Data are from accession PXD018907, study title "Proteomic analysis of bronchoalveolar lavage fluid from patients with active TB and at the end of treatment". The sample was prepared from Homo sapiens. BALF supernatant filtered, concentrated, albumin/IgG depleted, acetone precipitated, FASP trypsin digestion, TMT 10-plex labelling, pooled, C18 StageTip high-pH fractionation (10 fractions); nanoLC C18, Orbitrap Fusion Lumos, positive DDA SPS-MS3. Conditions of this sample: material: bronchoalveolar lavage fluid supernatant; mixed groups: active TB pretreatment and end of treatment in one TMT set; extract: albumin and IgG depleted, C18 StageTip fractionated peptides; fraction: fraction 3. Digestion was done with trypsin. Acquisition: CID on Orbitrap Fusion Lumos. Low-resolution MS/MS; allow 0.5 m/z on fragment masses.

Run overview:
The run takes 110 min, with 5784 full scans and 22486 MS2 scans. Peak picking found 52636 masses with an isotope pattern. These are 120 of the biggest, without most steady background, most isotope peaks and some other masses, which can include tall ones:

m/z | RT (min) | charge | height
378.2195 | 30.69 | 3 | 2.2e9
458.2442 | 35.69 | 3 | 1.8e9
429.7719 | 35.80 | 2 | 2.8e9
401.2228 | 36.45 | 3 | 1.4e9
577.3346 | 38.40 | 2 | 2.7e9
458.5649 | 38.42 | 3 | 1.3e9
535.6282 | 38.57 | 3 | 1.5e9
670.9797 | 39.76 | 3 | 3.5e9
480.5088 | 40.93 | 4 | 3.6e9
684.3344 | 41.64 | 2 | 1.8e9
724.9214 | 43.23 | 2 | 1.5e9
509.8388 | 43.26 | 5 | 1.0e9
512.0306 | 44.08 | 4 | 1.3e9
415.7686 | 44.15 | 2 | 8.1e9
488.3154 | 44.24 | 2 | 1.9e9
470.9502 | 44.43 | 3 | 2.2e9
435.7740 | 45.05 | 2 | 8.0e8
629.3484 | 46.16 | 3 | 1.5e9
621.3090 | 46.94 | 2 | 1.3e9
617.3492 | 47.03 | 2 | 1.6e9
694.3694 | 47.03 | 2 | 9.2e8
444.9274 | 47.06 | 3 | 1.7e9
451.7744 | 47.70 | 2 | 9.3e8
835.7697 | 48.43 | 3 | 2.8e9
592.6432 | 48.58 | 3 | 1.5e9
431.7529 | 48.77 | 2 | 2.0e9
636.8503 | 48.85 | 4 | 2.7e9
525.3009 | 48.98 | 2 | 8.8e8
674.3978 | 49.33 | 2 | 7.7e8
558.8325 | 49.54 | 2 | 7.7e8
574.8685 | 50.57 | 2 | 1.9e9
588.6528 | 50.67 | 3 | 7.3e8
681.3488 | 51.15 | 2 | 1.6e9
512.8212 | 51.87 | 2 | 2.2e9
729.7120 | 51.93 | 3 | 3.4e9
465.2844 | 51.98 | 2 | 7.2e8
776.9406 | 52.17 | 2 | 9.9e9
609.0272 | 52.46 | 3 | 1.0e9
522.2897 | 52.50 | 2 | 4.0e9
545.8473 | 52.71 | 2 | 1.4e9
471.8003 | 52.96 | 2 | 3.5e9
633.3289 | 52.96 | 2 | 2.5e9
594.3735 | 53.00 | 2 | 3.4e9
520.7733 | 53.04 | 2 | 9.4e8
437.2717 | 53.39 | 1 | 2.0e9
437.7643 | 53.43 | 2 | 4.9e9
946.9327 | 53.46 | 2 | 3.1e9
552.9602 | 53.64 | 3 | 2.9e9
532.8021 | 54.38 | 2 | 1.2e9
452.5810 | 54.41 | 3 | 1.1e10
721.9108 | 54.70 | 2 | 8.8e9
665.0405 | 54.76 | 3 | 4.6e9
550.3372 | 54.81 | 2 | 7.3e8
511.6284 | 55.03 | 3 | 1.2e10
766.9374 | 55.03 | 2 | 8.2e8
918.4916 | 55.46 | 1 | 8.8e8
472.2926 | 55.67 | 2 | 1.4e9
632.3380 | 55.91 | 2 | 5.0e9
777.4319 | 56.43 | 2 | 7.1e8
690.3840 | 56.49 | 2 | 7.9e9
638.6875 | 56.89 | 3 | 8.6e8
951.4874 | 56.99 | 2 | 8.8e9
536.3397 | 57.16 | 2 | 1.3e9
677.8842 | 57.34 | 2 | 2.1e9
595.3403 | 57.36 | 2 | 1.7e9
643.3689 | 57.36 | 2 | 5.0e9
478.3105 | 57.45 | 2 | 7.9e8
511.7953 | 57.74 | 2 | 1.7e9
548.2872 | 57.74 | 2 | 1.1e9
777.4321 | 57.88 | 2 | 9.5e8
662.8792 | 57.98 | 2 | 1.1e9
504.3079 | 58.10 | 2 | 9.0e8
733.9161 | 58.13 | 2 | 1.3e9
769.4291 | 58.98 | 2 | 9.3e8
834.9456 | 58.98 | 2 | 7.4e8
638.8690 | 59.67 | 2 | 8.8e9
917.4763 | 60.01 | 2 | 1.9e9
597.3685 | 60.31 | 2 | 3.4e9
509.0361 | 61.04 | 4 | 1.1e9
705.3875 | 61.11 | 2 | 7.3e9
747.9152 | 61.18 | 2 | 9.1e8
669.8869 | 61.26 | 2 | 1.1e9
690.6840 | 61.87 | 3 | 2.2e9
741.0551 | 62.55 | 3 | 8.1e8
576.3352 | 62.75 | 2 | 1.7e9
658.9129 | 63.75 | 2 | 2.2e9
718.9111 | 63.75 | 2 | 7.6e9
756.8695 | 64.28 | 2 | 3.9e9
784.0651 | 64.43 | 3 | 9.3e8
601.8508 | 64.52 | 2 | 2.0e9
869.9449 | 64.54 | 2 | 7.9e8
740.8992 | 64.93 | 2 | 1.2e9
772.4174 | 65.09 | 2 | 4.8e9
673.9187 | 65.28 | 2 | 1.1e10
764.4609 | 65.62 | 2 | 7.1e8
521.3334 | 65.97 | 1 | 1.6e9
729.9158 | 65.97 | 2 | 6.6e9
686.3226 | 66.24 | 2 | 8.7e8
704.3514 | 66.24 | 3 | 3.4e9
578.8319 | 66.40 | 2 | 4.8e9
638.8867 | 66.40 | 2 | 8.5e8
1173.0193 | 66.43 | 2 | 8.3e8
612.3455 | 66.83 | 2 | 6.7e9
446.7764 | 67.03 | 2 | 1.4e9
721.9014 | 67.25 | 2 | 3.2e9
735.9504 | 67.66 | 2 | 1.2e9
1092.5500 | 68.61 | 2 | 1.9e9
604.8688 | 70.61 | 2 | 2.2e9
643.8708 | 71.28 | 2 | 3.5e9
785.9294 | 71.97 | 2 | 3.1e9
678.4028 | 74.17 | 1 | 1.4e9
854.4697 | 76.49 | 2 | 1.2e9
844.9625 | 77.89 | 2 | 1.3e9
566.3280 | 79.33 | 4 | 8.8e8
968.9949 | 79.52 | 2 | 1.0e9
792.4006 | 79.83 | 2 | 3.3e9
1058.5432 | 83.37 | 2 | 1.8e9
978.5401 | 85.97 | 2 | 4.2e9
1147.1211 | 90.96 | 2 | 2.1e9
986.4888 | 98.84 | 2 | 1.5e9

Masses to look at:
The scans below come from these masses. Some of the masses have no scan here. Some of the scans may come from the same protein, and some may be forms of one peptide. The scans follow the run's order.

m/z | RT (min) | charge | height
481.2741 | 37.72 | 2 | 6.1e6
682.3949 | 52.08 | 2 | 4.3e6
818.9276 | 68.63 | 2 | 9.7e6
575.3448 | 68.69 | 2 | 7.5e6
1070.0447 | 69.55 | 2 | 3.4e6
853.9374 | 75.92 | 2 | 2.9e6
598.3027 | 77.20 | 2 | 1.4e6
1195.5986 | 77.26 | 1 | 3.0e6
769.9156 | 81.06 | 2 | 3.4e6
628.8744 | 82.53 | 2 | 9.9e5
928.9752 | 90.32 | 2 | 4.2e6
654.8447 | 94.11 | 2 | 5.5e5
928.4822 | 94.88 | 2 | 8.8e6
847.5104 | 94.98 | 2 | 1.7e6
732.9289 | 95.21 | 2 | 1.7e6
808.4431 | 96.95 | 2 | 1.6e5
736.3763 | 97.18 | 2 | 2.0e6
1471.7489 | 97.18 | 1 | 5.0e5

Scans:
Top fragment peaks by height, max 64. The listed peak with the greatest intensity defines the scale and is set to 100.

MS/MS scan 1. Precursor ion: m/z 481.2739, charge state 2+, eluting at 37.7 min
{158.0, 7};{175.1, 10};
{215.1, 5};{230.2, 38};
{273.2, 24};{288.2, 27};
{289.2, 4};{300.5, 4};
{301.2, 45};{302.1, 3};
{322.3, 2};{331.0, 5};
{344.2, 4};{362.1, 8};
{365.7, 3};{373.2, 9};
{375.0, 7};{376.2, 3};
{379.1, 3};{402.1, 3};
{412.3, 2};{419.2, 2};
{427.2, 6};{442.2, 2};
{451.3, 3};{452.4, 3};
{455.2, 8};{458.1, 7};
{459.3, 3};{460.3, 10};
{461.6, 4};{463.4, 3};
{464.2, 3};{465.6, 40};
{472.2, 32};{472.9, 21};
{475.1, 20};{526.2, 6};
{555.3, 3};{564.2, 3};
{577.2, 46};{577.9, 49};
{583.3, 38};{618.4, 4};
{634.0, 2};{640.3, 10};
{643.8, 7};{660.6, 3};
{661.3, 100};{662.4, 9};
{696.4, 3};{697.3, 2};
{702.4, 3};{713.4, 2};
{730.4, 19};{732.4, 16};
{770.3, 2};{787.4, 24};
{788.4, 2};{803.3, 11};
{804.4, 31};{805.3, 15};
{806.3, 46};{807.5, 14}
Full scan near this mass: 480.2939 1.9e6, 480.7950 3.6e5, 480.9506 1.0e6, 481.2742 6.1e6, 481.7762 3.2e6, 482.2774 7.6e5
Proposed peptide: [+229.1629]-APGQFGR (prob. 99%)
From: Polypeptide N-acetylgalactosaminyltransferase 5 (GALNT5, Q7Z7M9)
Identified fragments: 158.0 is y1-NH3, 175.1 is y1, 215.1 is y2-NH3, 273.2 is a1, 301.2 is b1, 362.1 is y3-NH3, 379.1 is y3, 427.2 is a3, 455.2 is b3, 472.2 is precursor-H2O²⁺, 555.3 is a4, 564.2 is y5, 583.3 is b4, 661.3 is y6, 662.4 is y6 13C, 702.4 is a5, 713.4 is b5-NH3, 730.4 is b5, 770.3 is b6-NH3, 787.4 is b6, 788.4 is b6 13C

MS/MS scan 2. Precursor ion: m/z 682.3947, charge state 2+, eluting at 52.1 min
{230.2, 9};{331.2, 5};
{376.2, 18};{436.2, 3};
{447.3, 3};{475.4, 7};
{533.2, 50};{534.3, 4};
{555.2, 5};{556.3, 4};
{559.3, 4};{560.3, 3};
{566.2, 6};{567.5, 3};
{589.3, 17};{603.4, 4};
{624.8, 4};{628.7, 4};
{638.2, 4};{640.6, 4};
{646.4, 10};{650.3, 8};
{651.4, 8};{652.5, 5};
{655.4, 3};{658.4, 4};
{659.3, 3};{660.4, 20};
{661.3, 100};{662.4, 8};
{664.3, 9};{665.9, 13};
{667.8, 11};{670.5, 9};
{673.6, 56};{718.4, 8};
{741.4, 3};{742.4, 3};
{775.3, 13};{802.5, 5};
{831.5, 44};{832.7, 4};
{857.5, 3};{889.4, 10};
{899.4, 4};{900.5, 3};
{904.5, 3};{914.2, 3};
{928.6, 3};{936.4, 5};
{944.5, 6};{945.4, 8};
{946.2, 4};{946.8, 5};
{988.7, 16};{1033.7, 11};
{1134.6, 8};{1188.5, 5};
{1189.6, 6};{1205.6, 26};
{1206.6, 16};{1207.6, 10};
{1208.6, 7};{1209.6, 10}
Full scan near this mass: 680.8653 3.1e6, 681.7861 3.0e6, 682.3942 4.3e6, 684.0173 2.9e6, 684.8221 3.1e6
Proposed peptide: [+229.1629]-TSN[+0.9840]LENVK[+229.1629] (prob. 98%)
From: Histamine N-methyltransferase (HNMT, P50135)
Identified fragments: 331.2 is b1, 376.2 is y1, 475.4 is y2, 533.2 is b3, 534.3 is b3 13C, 589.3 is y3, 646.4 is b4, 673.6 is precursor-H2O²⁺, 718.4 is y4, 775.3 is b5, 831.5 is y5, 832.7 is y5 13C, 889.4 is b6, 928.6 is y6-H2O, 1033.7 is y7

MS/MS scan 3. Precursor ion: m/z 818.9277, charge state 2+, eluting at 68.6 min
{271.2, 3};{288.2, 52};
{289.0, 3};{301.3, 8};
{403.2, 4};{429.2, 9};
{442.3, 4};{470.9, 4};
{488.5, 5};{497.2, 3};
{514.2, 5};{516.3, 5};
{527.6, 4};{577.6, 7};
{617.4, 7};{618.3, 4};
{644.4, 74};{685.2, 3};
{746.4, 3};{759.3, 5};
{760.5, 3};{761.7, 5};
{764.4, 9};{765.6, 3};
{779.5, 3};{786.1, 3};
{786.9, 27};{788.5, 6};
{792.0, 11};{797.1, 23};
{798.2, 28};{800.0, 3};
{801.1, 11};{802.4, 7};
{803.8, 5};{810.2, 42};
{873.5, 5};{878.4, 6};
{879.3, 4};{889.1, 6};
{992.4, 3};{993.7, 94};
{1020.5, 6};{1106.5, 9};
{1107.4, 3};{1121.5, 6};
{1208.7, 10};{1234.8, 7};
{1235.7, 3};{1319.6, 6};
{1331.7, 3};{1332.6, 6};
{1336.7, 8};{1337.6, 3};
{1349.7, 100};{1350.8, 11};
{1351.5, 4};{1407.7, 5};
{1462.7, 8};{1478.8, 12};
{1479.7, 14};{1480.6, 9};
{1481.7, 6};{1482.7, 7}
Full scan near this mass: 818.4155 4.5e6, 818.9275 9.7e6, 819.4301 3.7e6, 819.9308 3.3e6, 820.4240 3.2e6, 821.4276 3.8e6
Proposed peptide: [+229.1629]-AQSTFNDLQDLR (prob. 99%)
From: Ras-related protein Rap-1A (RAP1A, P62834) (or a close relative)
Identified fragments: 271.2 is y2-NH3, 288.2 is y2, 301.3 is b1, 403.2 is y3, 429.2 is b2, 488.5 is a3, 516.3 is b3, 617.4 is b4, 644.4 is y5, 746.4 is b5-H2O, 759.3 is y6, 764.4 is b5, 810.2 is precursor-H2O²⁺, 873.5 is y7, 878.4 is b6, 879.3 is b6 13C, 993.7 is b7, 1020.5 is y8, 1106.5 is b8, 1107.4 is b8 13C, 1121.5 is y9, 1208.7 is y10, 1234.8 is b9, 1235.7 is b9 13C, 1319.6 is y11-NH3, 1331.7 is b10-H2O, 1332.6 is b10-NH3, 1336.7 is y11, 1337.6 is y11 13C, 1349.7 is b10, 1350.8 is b10 13C, 1462.7 is b11

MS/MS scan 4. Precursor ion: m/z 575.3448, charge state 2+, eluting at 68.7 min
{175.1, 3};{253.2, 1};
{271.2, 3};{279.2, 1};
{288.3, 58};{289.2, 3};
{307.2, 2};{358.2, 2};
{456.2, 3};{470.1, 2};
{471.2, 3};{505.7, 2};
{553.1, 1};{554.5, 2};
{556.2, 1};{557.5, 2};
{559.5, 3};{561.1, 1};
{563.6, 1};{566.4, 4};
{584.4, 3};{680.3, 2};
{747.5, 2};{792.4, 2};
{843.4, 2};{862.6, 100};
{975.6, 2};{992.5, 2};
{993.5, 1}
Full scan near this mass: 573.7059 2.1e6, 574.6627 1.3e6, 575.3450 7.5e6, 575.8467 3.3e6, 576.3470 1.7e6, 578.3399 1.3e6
Proposed peptide: [+229.1629]-QLLYDIR (prob. 99%)
From: Tetraspanin-1 (TSPAN1, O60635) (or a close relative)
Identified fragments: 175.1 is y1, 271.2 is y2-NH3, 288.3 is y2, 358.2 is b1, 471.2 is b2, 584.4 is b3, 747.5 is b4, 862.6 is b5

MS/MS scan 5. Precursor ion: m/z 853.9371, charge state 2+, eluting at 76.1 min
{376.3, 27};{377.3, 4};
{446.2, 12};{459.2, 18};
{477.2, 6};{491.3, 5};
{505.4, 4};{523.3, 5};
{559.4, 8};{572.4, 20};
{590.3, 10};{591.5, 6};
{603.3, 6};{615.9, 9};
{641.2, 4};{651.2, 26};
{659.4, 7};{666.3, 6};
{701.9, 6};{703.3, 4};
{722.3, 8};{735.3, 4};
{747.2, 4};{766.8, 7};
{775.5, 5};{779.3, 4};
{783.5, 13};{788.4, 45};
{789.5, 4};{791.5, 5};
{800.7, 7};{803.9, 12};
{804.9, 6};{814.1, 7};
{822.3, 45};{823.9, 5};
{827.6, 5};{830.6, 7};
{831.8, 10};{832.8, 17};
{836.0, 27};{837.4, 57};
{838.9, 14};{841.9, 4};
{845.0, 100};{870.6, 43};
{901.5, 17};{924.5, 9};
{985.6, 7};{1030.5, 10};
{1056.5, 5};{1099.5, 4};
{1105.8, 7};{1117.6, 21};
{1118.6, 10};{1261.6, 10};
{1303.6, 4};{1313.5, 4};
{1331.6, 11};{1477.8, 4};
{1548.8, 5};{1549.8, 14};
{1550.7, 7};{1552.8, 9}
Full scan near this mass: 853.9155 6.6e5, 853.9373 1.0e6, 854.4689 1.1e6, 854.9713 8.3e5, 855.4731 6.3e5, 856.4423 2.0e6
Proposed peptide: [+229.1629]-TDFEDSPYFK[+229.1629] (prob. 99%)
From: Tetraspanin-1 (TSPAN1, O60635)
Identified fragments: 376.3 is y1, 377.3 is y1 13C, 446.2 is b2, 505.4 is y2-H2O, 523.3 is y2, 722.3 is b4, 783.5 is y4, 837.4 is b5, 845.0 is precursor-H2O²⁺, 870.6 is y5, 924.5 is b6, 985.6 is y6, 1261.6 is y8, 1303.6 is a9, 1313.5 is b9-H2O, 1331.6 is b9

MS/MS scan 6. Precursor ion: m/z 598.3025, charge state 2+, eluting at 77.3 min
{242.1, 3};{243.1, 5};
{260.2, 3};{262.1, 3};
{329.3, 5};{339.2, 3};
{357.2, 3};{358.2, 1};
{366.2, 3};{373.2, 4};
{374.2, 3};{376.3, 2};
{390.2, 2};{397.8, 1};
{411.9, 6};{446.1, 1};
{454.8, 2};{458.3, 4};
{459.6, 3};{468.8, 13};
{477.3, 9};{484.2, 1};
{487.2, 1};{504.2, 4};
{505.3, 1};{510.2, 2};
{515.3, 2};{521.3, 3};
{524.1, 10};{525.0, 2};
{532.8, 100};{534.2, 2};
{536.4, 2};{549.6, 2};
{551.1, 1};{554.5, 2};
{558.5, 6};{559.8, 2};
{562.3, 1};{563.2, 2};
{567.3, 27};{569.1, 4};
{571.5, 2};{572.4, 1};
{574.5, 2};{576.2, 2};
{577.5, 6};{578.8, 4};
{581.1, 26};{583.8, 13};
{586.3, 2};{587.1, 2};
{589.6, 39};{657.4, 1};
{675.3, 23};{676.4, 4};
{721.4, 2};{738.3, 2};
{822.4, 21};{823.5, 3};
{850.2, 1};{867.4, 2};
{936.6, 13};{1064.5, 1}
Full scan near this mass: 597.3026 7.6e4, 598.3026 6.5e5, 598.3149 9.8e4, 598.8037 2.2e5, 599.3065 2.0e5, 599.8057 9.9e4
Proposed peptide: [+229.1629]-VEGC[+57.0215]FNQL (prob. 99%)
From: Tetraspanin-1 (TSPAN1, O60635)
Identified fragments: 242.1 is y2-H2O, 243.1 is y2-NH3, 260.2 is y2, 329.3 is b1, 357.2 is y3-NH3, 374.2 is y3, 458.3 is b2, 504.2 is y4-NH3, 505.3 is y4-NH3 13C, 515.3 is b3, 521.3 is y4, 589.6 is precursor-H2O²⁺, 675.3 is b4, 676.4 is b4 13C, 721.4 is y6-NH3, 822.4 is b5, 823.5 is b5 13C, 936.6 is b6

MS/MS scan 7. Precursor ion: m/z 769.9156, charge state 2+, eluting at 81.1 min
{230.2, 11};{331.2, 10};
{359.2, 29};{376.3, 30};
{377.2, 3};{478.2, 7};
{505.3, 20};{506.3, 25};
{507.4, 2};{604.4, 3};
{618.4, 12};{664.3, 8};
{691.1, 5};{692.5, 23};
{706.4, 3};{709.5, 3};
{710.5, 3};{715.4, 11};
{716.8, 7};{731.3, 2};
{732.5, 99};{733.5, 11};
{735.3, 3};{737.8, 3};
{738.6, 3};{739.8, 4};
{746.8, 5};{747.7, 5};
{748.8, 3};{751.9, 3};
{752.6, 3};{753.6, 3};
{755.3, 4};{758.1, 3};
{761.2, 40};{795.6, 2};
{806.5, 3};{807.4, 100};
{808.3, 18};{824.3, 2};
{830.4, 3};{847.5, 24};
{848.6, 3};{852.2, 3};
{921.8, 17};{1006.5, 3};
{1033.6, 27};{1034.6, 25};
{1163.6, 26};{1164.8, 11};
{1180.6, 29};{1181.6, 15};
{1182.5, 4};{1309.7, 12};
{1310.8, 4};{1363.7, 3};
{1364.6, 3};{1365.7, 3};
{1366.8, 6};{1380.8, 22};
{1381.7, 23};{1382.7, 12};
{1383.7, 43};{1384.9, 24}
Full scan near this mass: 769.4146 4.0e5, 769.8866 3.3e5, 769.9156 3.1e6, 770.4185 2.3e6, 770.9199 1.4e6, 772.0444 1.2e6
Proposed peptide: [+229.1629]-EFWDNLEK[+229.1629] (prob. 99%)
From: Apolipoprotein A-I (APOA1, P02647)
Identified fragments: 331.2 is a1, 359.2 is b1, 376.3 is y1, 377.2 is y1 13C, 478.2 is a2, 505.3 is y2, 506.3 is b2, 507.4 is b2 13C, 618.4 is y3, 664.3 is a3, 692.5 is b3, 715.4 is y4-NH3, 732.5 is y4, 733.5 is y4 13C, 761.2 is precursor-H2O²⁺, 807.4 is b4, 808.3 is b4 13C, 830.4 is y5-NH3, 847.5 is y5, 848.6 is y5 13C, 1006.5 is a6, 1033.6 is y6, 1163.6 is b7, 1164.8 is b7 13C, 1180.6 is y7, 1181.6 is y7 13C

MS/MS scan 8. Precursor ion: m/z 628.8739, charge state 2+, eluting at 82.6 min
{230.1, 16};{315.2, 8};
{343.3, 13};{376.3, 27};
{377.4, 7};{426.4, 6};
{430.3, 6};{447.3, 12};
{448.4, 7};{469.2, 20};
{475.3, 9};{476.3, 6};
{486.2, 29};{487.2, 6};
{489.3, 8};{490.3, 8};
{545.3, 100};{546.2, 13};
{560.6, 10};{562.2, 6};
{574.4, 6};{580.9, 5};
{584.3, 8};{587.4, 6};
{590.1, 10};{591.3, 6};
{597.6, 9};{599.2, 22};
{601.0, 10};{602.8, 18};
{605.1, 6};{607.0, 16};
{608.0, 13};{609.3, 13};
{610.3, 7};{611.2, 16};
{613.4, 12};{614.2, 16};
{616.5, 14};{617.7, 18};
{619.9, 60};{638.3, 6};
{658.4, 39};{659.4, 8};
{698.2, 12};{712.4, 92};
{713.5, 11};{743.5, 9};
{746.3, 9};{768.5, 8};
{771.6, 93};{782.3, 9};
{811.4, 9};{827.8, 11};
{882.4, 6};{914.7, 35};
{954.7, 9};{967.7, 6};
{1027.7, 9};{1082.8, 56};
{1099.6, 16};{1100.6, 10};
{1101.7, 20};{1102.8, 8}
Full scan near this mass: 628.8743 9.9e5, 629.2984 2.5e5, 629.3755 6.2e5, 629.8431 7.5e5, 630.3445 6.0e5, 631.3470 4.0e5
Proposed peptide: [+229.1629]-LSDLIPVDR (prob. 99%)
From: Polypeptide N-acetylgalactosaminyltransferase 5 (GALNT5, Q7Z7M9)
Identified fragments: 315.2 is a1, 343.3 is b1, 430.3 is b2, 469.2 is y4-NH3, 486.2 is y4, 487.2 is y4 13C, 545.3 is b3, 546.2 is b3 13C, 599.2 is y5, 619.9 is precursor-H2O²⁺, 658.4 is b4, 659.4 is b4 13C, 712.4 is y6, 713.5 is y6 13C, 771.6 is b5, 914.7 is y8, 967.7 is b7, 1082.8 is b8

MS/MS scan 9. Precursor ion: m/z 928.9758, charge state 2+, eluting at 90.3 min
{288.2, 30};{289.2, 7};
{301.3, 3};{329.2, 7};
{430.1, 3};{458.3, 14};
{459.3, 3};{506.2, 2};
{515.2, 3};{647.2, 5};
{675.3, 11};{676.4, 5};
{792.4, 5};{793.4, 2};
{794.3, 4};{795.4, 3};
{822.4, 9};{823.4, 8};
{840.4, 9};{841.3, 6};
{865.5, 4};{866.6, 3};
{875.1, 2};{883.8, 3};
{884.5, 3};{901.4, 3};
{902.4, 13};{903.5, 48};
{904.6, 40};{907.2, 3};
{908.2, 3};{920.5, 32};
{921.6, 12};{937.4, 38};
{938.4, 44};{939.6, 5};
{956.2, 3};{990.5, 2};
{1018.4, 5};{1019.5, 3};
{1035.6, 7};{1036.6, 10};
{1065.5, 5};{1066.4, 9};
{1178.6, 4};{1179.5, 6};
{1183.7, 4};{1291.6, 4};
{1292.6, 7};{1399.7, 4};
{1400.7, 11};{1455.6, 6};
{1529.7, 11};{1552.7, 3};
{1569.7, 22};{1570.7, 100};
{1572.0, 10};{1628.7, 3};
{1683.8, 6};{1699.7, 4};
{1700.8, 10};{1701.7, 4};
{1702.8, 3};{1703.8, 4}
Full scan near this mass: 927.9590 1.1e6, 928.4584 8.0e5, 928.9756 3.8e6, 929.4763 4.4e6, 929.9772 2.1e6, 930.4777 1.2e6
Relative to scan 6, this peptide measures about 661.35 Da heavier. Shared peaks include scan 6's b1, b2, b3, b4 and b5. Shifted by that mass: that scan's y3 to 1035.6 (y8 here).
Proposed peptide: [+229.1629]-VEGC[+57.0215]FN[+0.9840]QLLYDIR (prob. 99%)
From: Tetraspanin-1 (TSPAN1, O60635)
Identified fragments: 288.2 is y2, 301.3 is a1, 329.2 is b1, 458.3 is b2, 459.3 is b2 13C, 515.2 is b3, 675.3 is b4, 676.4 is b4 13C, 792.4 is y6, 793.4 is y6 13C, 794.3 is a5, 822.4 is b5, 903.5 is y7-NH3, 920.5 is y7, 921.6 is y7 13C, 937.4 is b6, 1018.4 is y8-NH3, 1019.5 is y8-NH3 13C, 1035.6 is y8, 1065.5 is b7, 1178.6 is b8, 1291.6 is b9, 1399.7 is y11, 1552.7 is b11-NH3, 1569.7 is b11

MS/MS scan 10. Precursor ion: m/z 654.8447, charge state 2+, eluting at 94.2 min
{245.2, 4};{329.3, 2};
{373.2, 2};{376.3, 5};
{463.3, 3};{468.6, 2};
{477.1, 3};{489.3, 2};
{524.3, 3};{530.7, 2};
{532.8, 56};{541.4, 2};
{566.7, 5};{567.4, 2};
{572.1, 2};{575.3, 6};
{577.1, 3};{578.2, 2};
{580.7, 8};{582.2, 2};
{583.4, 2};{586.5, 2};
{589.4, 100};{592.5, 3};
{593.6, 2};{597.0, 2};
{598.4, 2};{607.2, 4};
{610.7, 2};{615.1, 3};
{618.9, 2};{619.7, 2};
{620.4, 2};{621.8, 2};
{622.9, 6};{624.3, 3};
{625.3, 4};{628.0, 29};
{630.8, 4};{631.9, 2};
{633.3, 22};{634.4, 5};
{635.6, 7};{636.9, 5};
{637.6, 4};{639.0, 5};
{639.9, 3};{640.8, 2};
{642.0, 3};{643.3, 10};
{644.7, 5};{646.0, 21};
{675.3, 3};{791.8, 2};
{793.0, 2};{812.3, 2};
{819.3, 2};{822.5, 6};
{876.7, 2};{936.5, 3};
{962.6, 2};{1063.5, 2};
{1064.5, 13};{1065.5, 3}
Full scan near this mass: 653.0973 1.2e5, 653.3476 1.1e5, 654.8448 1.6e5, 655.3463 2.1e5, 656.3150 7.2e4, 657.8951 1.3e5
Relative to scan 6, the neutral mass is about 113.08 Da heavier. Shared peaks include that scan's b4, b5 and b6.
Proposed peptide: [+229.1629]-VEGC[+57.0215]FNQLL (prob. 75%) / anything else (prob. 25%)
From: Tetraspanin-1 (TSPAN1, O60635), if the peptide is right
Identified fragments: 245.2 is y2, 646.0 is precursor-H2O²⁺, 675.3 is b4, 822.5 is b5, 936.5 is b6, 1064.5 is b7, 1065.5 is b7 13C

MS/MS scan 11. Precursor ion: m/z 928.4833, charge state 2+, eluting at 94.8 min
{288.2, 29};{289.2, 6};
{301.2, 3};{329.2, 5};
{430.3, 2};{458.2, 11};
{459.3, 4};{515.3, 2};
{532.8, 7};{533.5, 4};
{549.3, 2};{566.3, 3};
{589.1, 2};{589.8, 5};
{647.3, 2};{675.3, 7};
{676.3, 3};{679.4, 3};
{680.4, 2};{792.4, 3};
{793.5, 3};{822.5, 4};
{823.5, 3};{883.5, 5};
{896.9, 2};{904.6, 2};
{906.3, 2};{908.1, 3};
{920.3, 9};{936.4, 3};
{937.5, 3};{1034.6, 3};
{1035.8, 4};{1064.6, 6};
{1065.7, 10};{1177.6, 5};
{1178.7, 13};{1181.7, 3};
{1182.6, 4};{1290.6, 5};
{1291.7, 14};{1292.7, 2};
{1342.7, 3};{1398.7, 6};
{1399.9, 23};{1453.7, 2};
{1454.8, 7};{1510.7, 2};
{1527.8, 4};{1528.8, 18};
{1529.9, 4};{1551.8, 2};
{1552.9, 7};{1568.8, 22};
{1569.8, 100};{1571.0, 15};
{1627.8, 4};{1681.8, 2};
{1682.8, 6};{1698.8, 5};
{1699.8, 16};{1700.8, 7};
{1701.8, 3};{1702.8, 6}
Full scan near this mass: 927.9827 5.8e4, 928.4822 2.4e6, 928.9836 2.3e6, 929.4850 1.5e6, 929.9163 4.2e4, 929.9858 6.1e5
Against scan 9, the neutral mass is about 0.99 Da lighter. Shared peaks include scan 9's b1, b2, b3, b4, b5, y2 and y6.
Proposed peptide: [+229.1629]-VEGC[+57.0215]FNQLLYDIR (prob. 99%)
From: Tetraspanin-1 (TSPAN1, O60635)
Identified fragments: 288.2 is y2, 301.2 is a1, 329.2 is b1, 430.3 is a2, 458.2 is b2, 459.3 is b2 13C, 515.3 is b3, 549.3 is y4-NH3, 566.3 is y4, 647.3 is a4, 675.3 is b4, 676.3 is b4 13C, 679.4 is y5, 792.4 is y6, 822.5 is b5, 920.3 is precursor-NH3²⁺, 936.4 is b6, 1034.6 is y8, 1064.6 is b7, 1177.6 is b8, 1181.7 is y9, 1290.6 is b9, 1398.7 is y11, 1453.7 is b10, 1510.7 is y12-NH3, 1527.8 is y12, 1551.8 is b11-NH3, 1568.8 is b11, 1681.8 is b12

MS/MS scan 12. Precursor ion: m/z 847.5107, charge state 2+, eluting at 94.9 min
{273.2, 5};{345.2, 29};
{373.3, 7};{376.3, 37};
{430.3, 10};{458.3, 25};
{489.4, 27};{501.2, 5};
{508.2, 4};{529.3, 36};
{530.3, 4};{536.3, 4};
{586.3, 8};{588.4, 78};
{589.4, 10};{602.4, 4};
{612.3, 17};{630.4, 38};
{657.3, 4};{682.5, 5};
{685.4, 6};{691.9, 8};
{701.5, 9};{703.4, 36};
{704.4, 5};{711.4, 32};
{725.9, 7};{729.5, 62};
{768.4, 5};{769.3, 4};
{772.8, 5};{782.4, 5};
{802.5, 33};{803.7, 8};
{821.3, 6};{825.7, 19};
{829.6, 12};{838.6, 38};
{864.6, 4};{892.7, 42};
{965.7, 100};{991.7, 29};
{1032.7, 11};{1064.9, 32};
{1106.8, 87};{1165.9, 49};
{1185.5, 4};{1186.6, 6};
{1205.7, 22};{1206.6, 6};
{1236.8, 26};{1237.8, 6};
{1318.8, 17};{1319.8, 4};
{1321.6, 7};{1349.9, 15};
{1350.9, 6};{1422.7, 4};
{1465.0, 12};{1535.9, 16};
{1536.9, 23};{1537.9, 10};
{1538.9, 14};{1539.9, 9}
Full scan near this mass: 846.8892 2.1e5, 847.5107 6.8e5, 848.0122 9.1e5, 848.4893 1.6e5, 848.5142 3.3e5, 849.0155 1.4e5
Proposed peptide: [+229.1629]-DLATVYVDVLK[+229.1629] (prob. 99%)
From: Apolipoprotein A-I (APOA1, P02647)
Identified fragments: 345.2 is b1, 376.3 is y1, 430.3 is a2, 458.3 is b2, 489.4 is y2, 501.2 is a3, 529.3 is b3, 530.3 is b3 13C, 588.4 is y3, 589.4 is y3 13C, 602.4 is a4, 612.3 is b4-H2O, 630.4 is b4, 701.5 is a5, 703.4 is y4, 704.4 is y4 13C, 711.4 is b5-H2O, 729.5 is b5, 802.5 is y5, 803.7 is y5 13C, 838.6 is precursor-H2O²⁺, 864.6 is a6, 892.7 is b6, 965.7 is y6, 991.7 is b7, 1064.9 is y7, 1106.8 is b8, 1165.9 is y8, 1205.7 is b9, 1206.6 is b9 13C, 1236.8 is y9, 1237.8 is y9 13C, 1318.8 is b10, 1319.8 is b10 13C, 1349.9 is y10, 1350.9 is y10 13C

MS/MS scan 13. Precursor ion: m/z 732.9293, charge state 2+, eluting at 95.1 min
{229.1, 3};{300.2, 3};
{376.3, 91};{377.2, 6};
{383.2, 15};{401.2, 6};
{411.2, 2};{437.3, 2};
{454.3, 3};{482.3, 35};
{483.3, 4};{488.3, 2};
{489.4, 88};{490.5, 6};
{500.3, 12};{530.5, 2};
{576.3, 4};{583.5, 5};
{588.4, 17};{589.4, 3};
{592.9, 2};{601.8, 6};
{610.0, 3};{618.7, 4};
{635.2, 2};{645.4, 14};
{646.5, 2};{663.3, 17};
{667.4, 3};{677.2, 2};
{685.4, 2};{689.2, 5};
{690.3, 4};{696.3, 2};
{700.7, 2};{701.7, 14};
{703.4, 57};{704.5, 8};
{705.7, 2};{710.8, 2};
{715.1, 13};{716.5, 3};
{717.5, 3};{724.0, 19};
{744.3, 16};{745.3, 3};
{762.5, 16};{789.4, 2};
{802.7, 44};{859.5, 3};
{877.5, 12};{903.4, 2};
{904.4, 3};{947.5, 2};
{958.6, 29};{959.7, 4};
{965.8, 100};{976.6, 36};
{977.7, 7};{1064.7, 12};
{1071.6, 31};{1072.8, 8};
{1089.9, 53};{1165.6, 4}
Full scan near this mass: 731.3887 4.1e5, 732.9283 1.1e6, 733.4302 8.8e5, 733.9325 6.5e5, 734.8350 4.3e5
Against scan 12, the neutral mass is about 229.16 Da lighter. Shared peaks include that scan's y1, y2, y3, y4, y5, y6, y7 and y8. Shifted by that mass: that scan's b2 to 229.1, b3 to 300.2, b4 to 401.2, b5 to 500.3, b6 to 663.3.
Proposed peptide: DLATVYVDVLK[+229.1629] (prob. 99%)
From: Apolipoprotein A-I (APOA1, P02647)
Identified fragments: 229.1 is b2, 300.2 is b3, 376.3 is y1, 377.2 is y1 13C, 383.2 is b4-H2O, 401.2 is b4, 482.3 is b5-H2O, 483.3 is b5-H2O 13C, 489.4 is y2, 490.5 is y2 13C, 500.3 is b5, 583.5 is y8²⁺, 588.4 is y3, 589.4 is y3 13C, 645.4 is b6-H2O, 646.5 is b6-H2O 13C, 663.3 is b6, 685.4 is y4-H2O, 703.4 is y4, 704.5 is y4 13C, 724.0 is precursor-H2O²⁺, 744.3 is b7-H2O, 745.3 is b7-H2O 13C, 762.5 is b7, 802.7 is y5, 859.5 is b8-H2O, 877.5 is b8, 958.6 is b9-H2O, 959.7 is b9-H2O 13C, 965.8 is y6, 976.6 is b9, 977.7 is b9 13C, 1064.7 is y7, 1071.6 is b10-H2O, 1089.9 is b10, 1165.6 is y8

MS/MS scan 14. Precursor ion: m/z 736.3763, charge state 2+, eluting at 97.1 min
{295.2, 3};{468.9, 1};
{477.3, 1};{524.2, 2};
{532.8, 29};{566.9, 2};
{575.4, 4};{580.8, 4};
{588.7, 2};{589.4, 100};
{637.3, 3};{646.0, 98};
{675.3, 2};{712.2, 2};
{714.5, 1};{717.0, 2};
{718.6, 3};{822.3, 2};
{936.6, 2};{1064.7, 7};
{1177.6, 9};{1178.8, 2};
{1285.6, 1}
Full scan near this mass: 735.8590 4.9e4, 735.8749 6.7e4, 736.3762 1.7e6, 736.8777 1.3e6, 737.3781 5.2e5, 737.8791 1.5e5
Relative to scan 11, the neutral mass is about 384.21 Da lighter. The peaks in common include that scan's b4, b6, b7 and b8. Shifted by that mass: that scan's y5 to 295.2 (y2 here).
Proposed peptide: [+229.1629]-VEGC[+57.0215]FNQLLY (prob. 90%)
From: Tetraspanin-1 (TSPAN1, O60635)
Identified fragments: 295.2 is y2, 532.8 is b7²⁺, 675.3 is b4, 936.6 is b6, 1064.7 is b7, 1177.6 is b8, 1178.8 is b8 13C

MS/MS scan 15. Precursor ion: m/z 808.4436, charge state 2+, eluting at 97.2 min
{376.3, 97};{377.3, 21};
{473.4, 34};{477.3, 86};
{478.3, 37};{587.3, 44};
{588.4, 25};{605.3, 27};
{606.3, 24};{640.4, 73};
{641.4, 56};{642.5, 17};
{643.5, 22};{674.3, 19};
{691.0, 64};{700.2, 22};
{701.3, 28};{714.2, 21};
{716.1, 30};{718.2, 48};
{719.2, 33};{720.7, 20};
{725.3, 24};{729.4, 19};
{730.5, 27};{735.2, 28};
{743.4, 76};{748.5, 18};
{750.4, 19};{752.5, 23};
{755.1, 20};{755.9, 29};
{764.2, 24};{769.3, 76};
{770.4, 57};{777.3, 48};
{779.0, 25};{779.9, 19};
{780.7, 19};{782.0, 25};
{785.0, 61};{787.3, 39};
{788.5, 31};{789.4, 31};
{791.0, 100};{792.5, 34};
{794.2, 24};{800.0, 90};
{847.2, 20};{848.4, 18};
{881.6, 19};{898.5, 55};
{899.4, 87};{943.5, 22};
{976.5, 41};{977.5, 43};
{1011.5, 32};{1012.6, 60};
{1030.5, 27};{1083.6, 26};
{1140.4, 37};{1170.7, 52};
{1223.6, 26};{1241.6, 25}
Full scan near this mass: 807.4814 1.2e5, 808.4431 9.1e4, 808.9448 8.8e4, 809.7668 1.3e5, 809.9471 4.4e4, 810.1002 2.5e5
Proposed peptide: VSFLSALEEYTK[+229.1629] (prob. 99%)
From: Apolipoprotein A-I (APOA1, P02647)
Identified fragments: 376.3 is y1, 377.3 is y1 13C, 477.3 is y2, 478.3 is y2 13C, 587.3 is b6-H2O, 605.3 is b6, 640.4 is y3, 752.5 is y4-NH3, 769.3 is y4, 898.5 is y5, 976.5 is b9, 1011.5 is y6

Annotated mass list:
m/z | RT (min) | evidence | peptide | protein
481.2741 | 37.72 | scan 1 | [+229.1629]-APGQFGR | GALNT5
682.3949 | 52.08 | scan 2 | [+229.1629]-TSN[+0.9840]LENVK[+229.1629] | HNMT
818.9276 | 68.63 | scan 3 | [+229.1629]-AQSTFNDLQDLR | RAP1A (or a close relative)
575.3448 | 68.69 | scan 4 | [+229.1629]-QLLYDIR | TSPAN1 (or a close relative)
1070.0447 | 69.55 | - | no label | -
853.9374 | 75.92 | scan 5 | [+229.1629]-TDFEDSPYFK[+229.1629] | TSPAN1
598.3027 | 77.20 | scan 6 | [+229.1629]-VEGC[+57.0215]FNQL | TSPAN1
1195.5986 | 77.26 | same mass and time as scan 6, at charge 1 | [+229.1629]-VEGC[+57.0215]FNQL | TSPAN1
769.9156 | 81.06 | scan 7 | [+229.1629]-EFWDNLEK[+229.1629] | APOA1
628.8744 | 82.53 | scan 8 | [+229.1629]-LSDLIPVDR | GALNT5
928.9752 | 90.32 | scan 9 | [+229.1629]-VEGC[+57.0215]FN[+0.9840]QLLYDIR | TSPAN1
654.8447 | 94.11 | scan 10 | [+229.1629]-VEGC[+57.0215]FNQLL (uncertain) | TSPAN1, if the peptide is right
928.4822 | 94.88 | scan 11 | [+229.1629]-VEGC[+57.0215]FNQLLYDIR | TSPAN1
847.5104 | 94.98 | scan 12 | [+229.1629]-DLATVYVDVLK[+229.1629] | APOA1
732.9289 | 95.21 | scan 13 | DLATVYVDVLK[+229.1629] | APOA1
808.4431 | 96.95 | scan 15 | VSFLSALEEYTK[+229.1629] | APOA1
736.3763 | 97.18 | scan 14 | [+229.1629]-VEGC[+57.0215]FNQLLY | TSPAN1
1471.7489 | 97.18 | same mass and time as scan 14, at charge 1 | [+229.1629]-VEGC[+57.0215]FNQLLY | TSPAN1

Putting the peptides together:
- Scans 1 and 8: 2 peptides of Polypeptide N-acetylgalactosaminyltransferase 5 (GALNT5, Q7Z7M9). These scans cover residues 437-443 and 468-476 of its 940 residues.
- Scans 4, 5, 6, 9, 11 and 14: 5 peptides of Tetraspanin-1 (TSPAN1, O60635). These scans cover residues 156-165 and 197-209 of its 241 residues. 1 of the peptides could also come from a close relative. Scan 10 may belong here too.
- Scans 7, 12, 13 and 15: 3 peptides of Apolipoprotein A-I (APOA1, P02647). These scans cover residues 37-47, 94-101 and 251-262 of its 267 residues.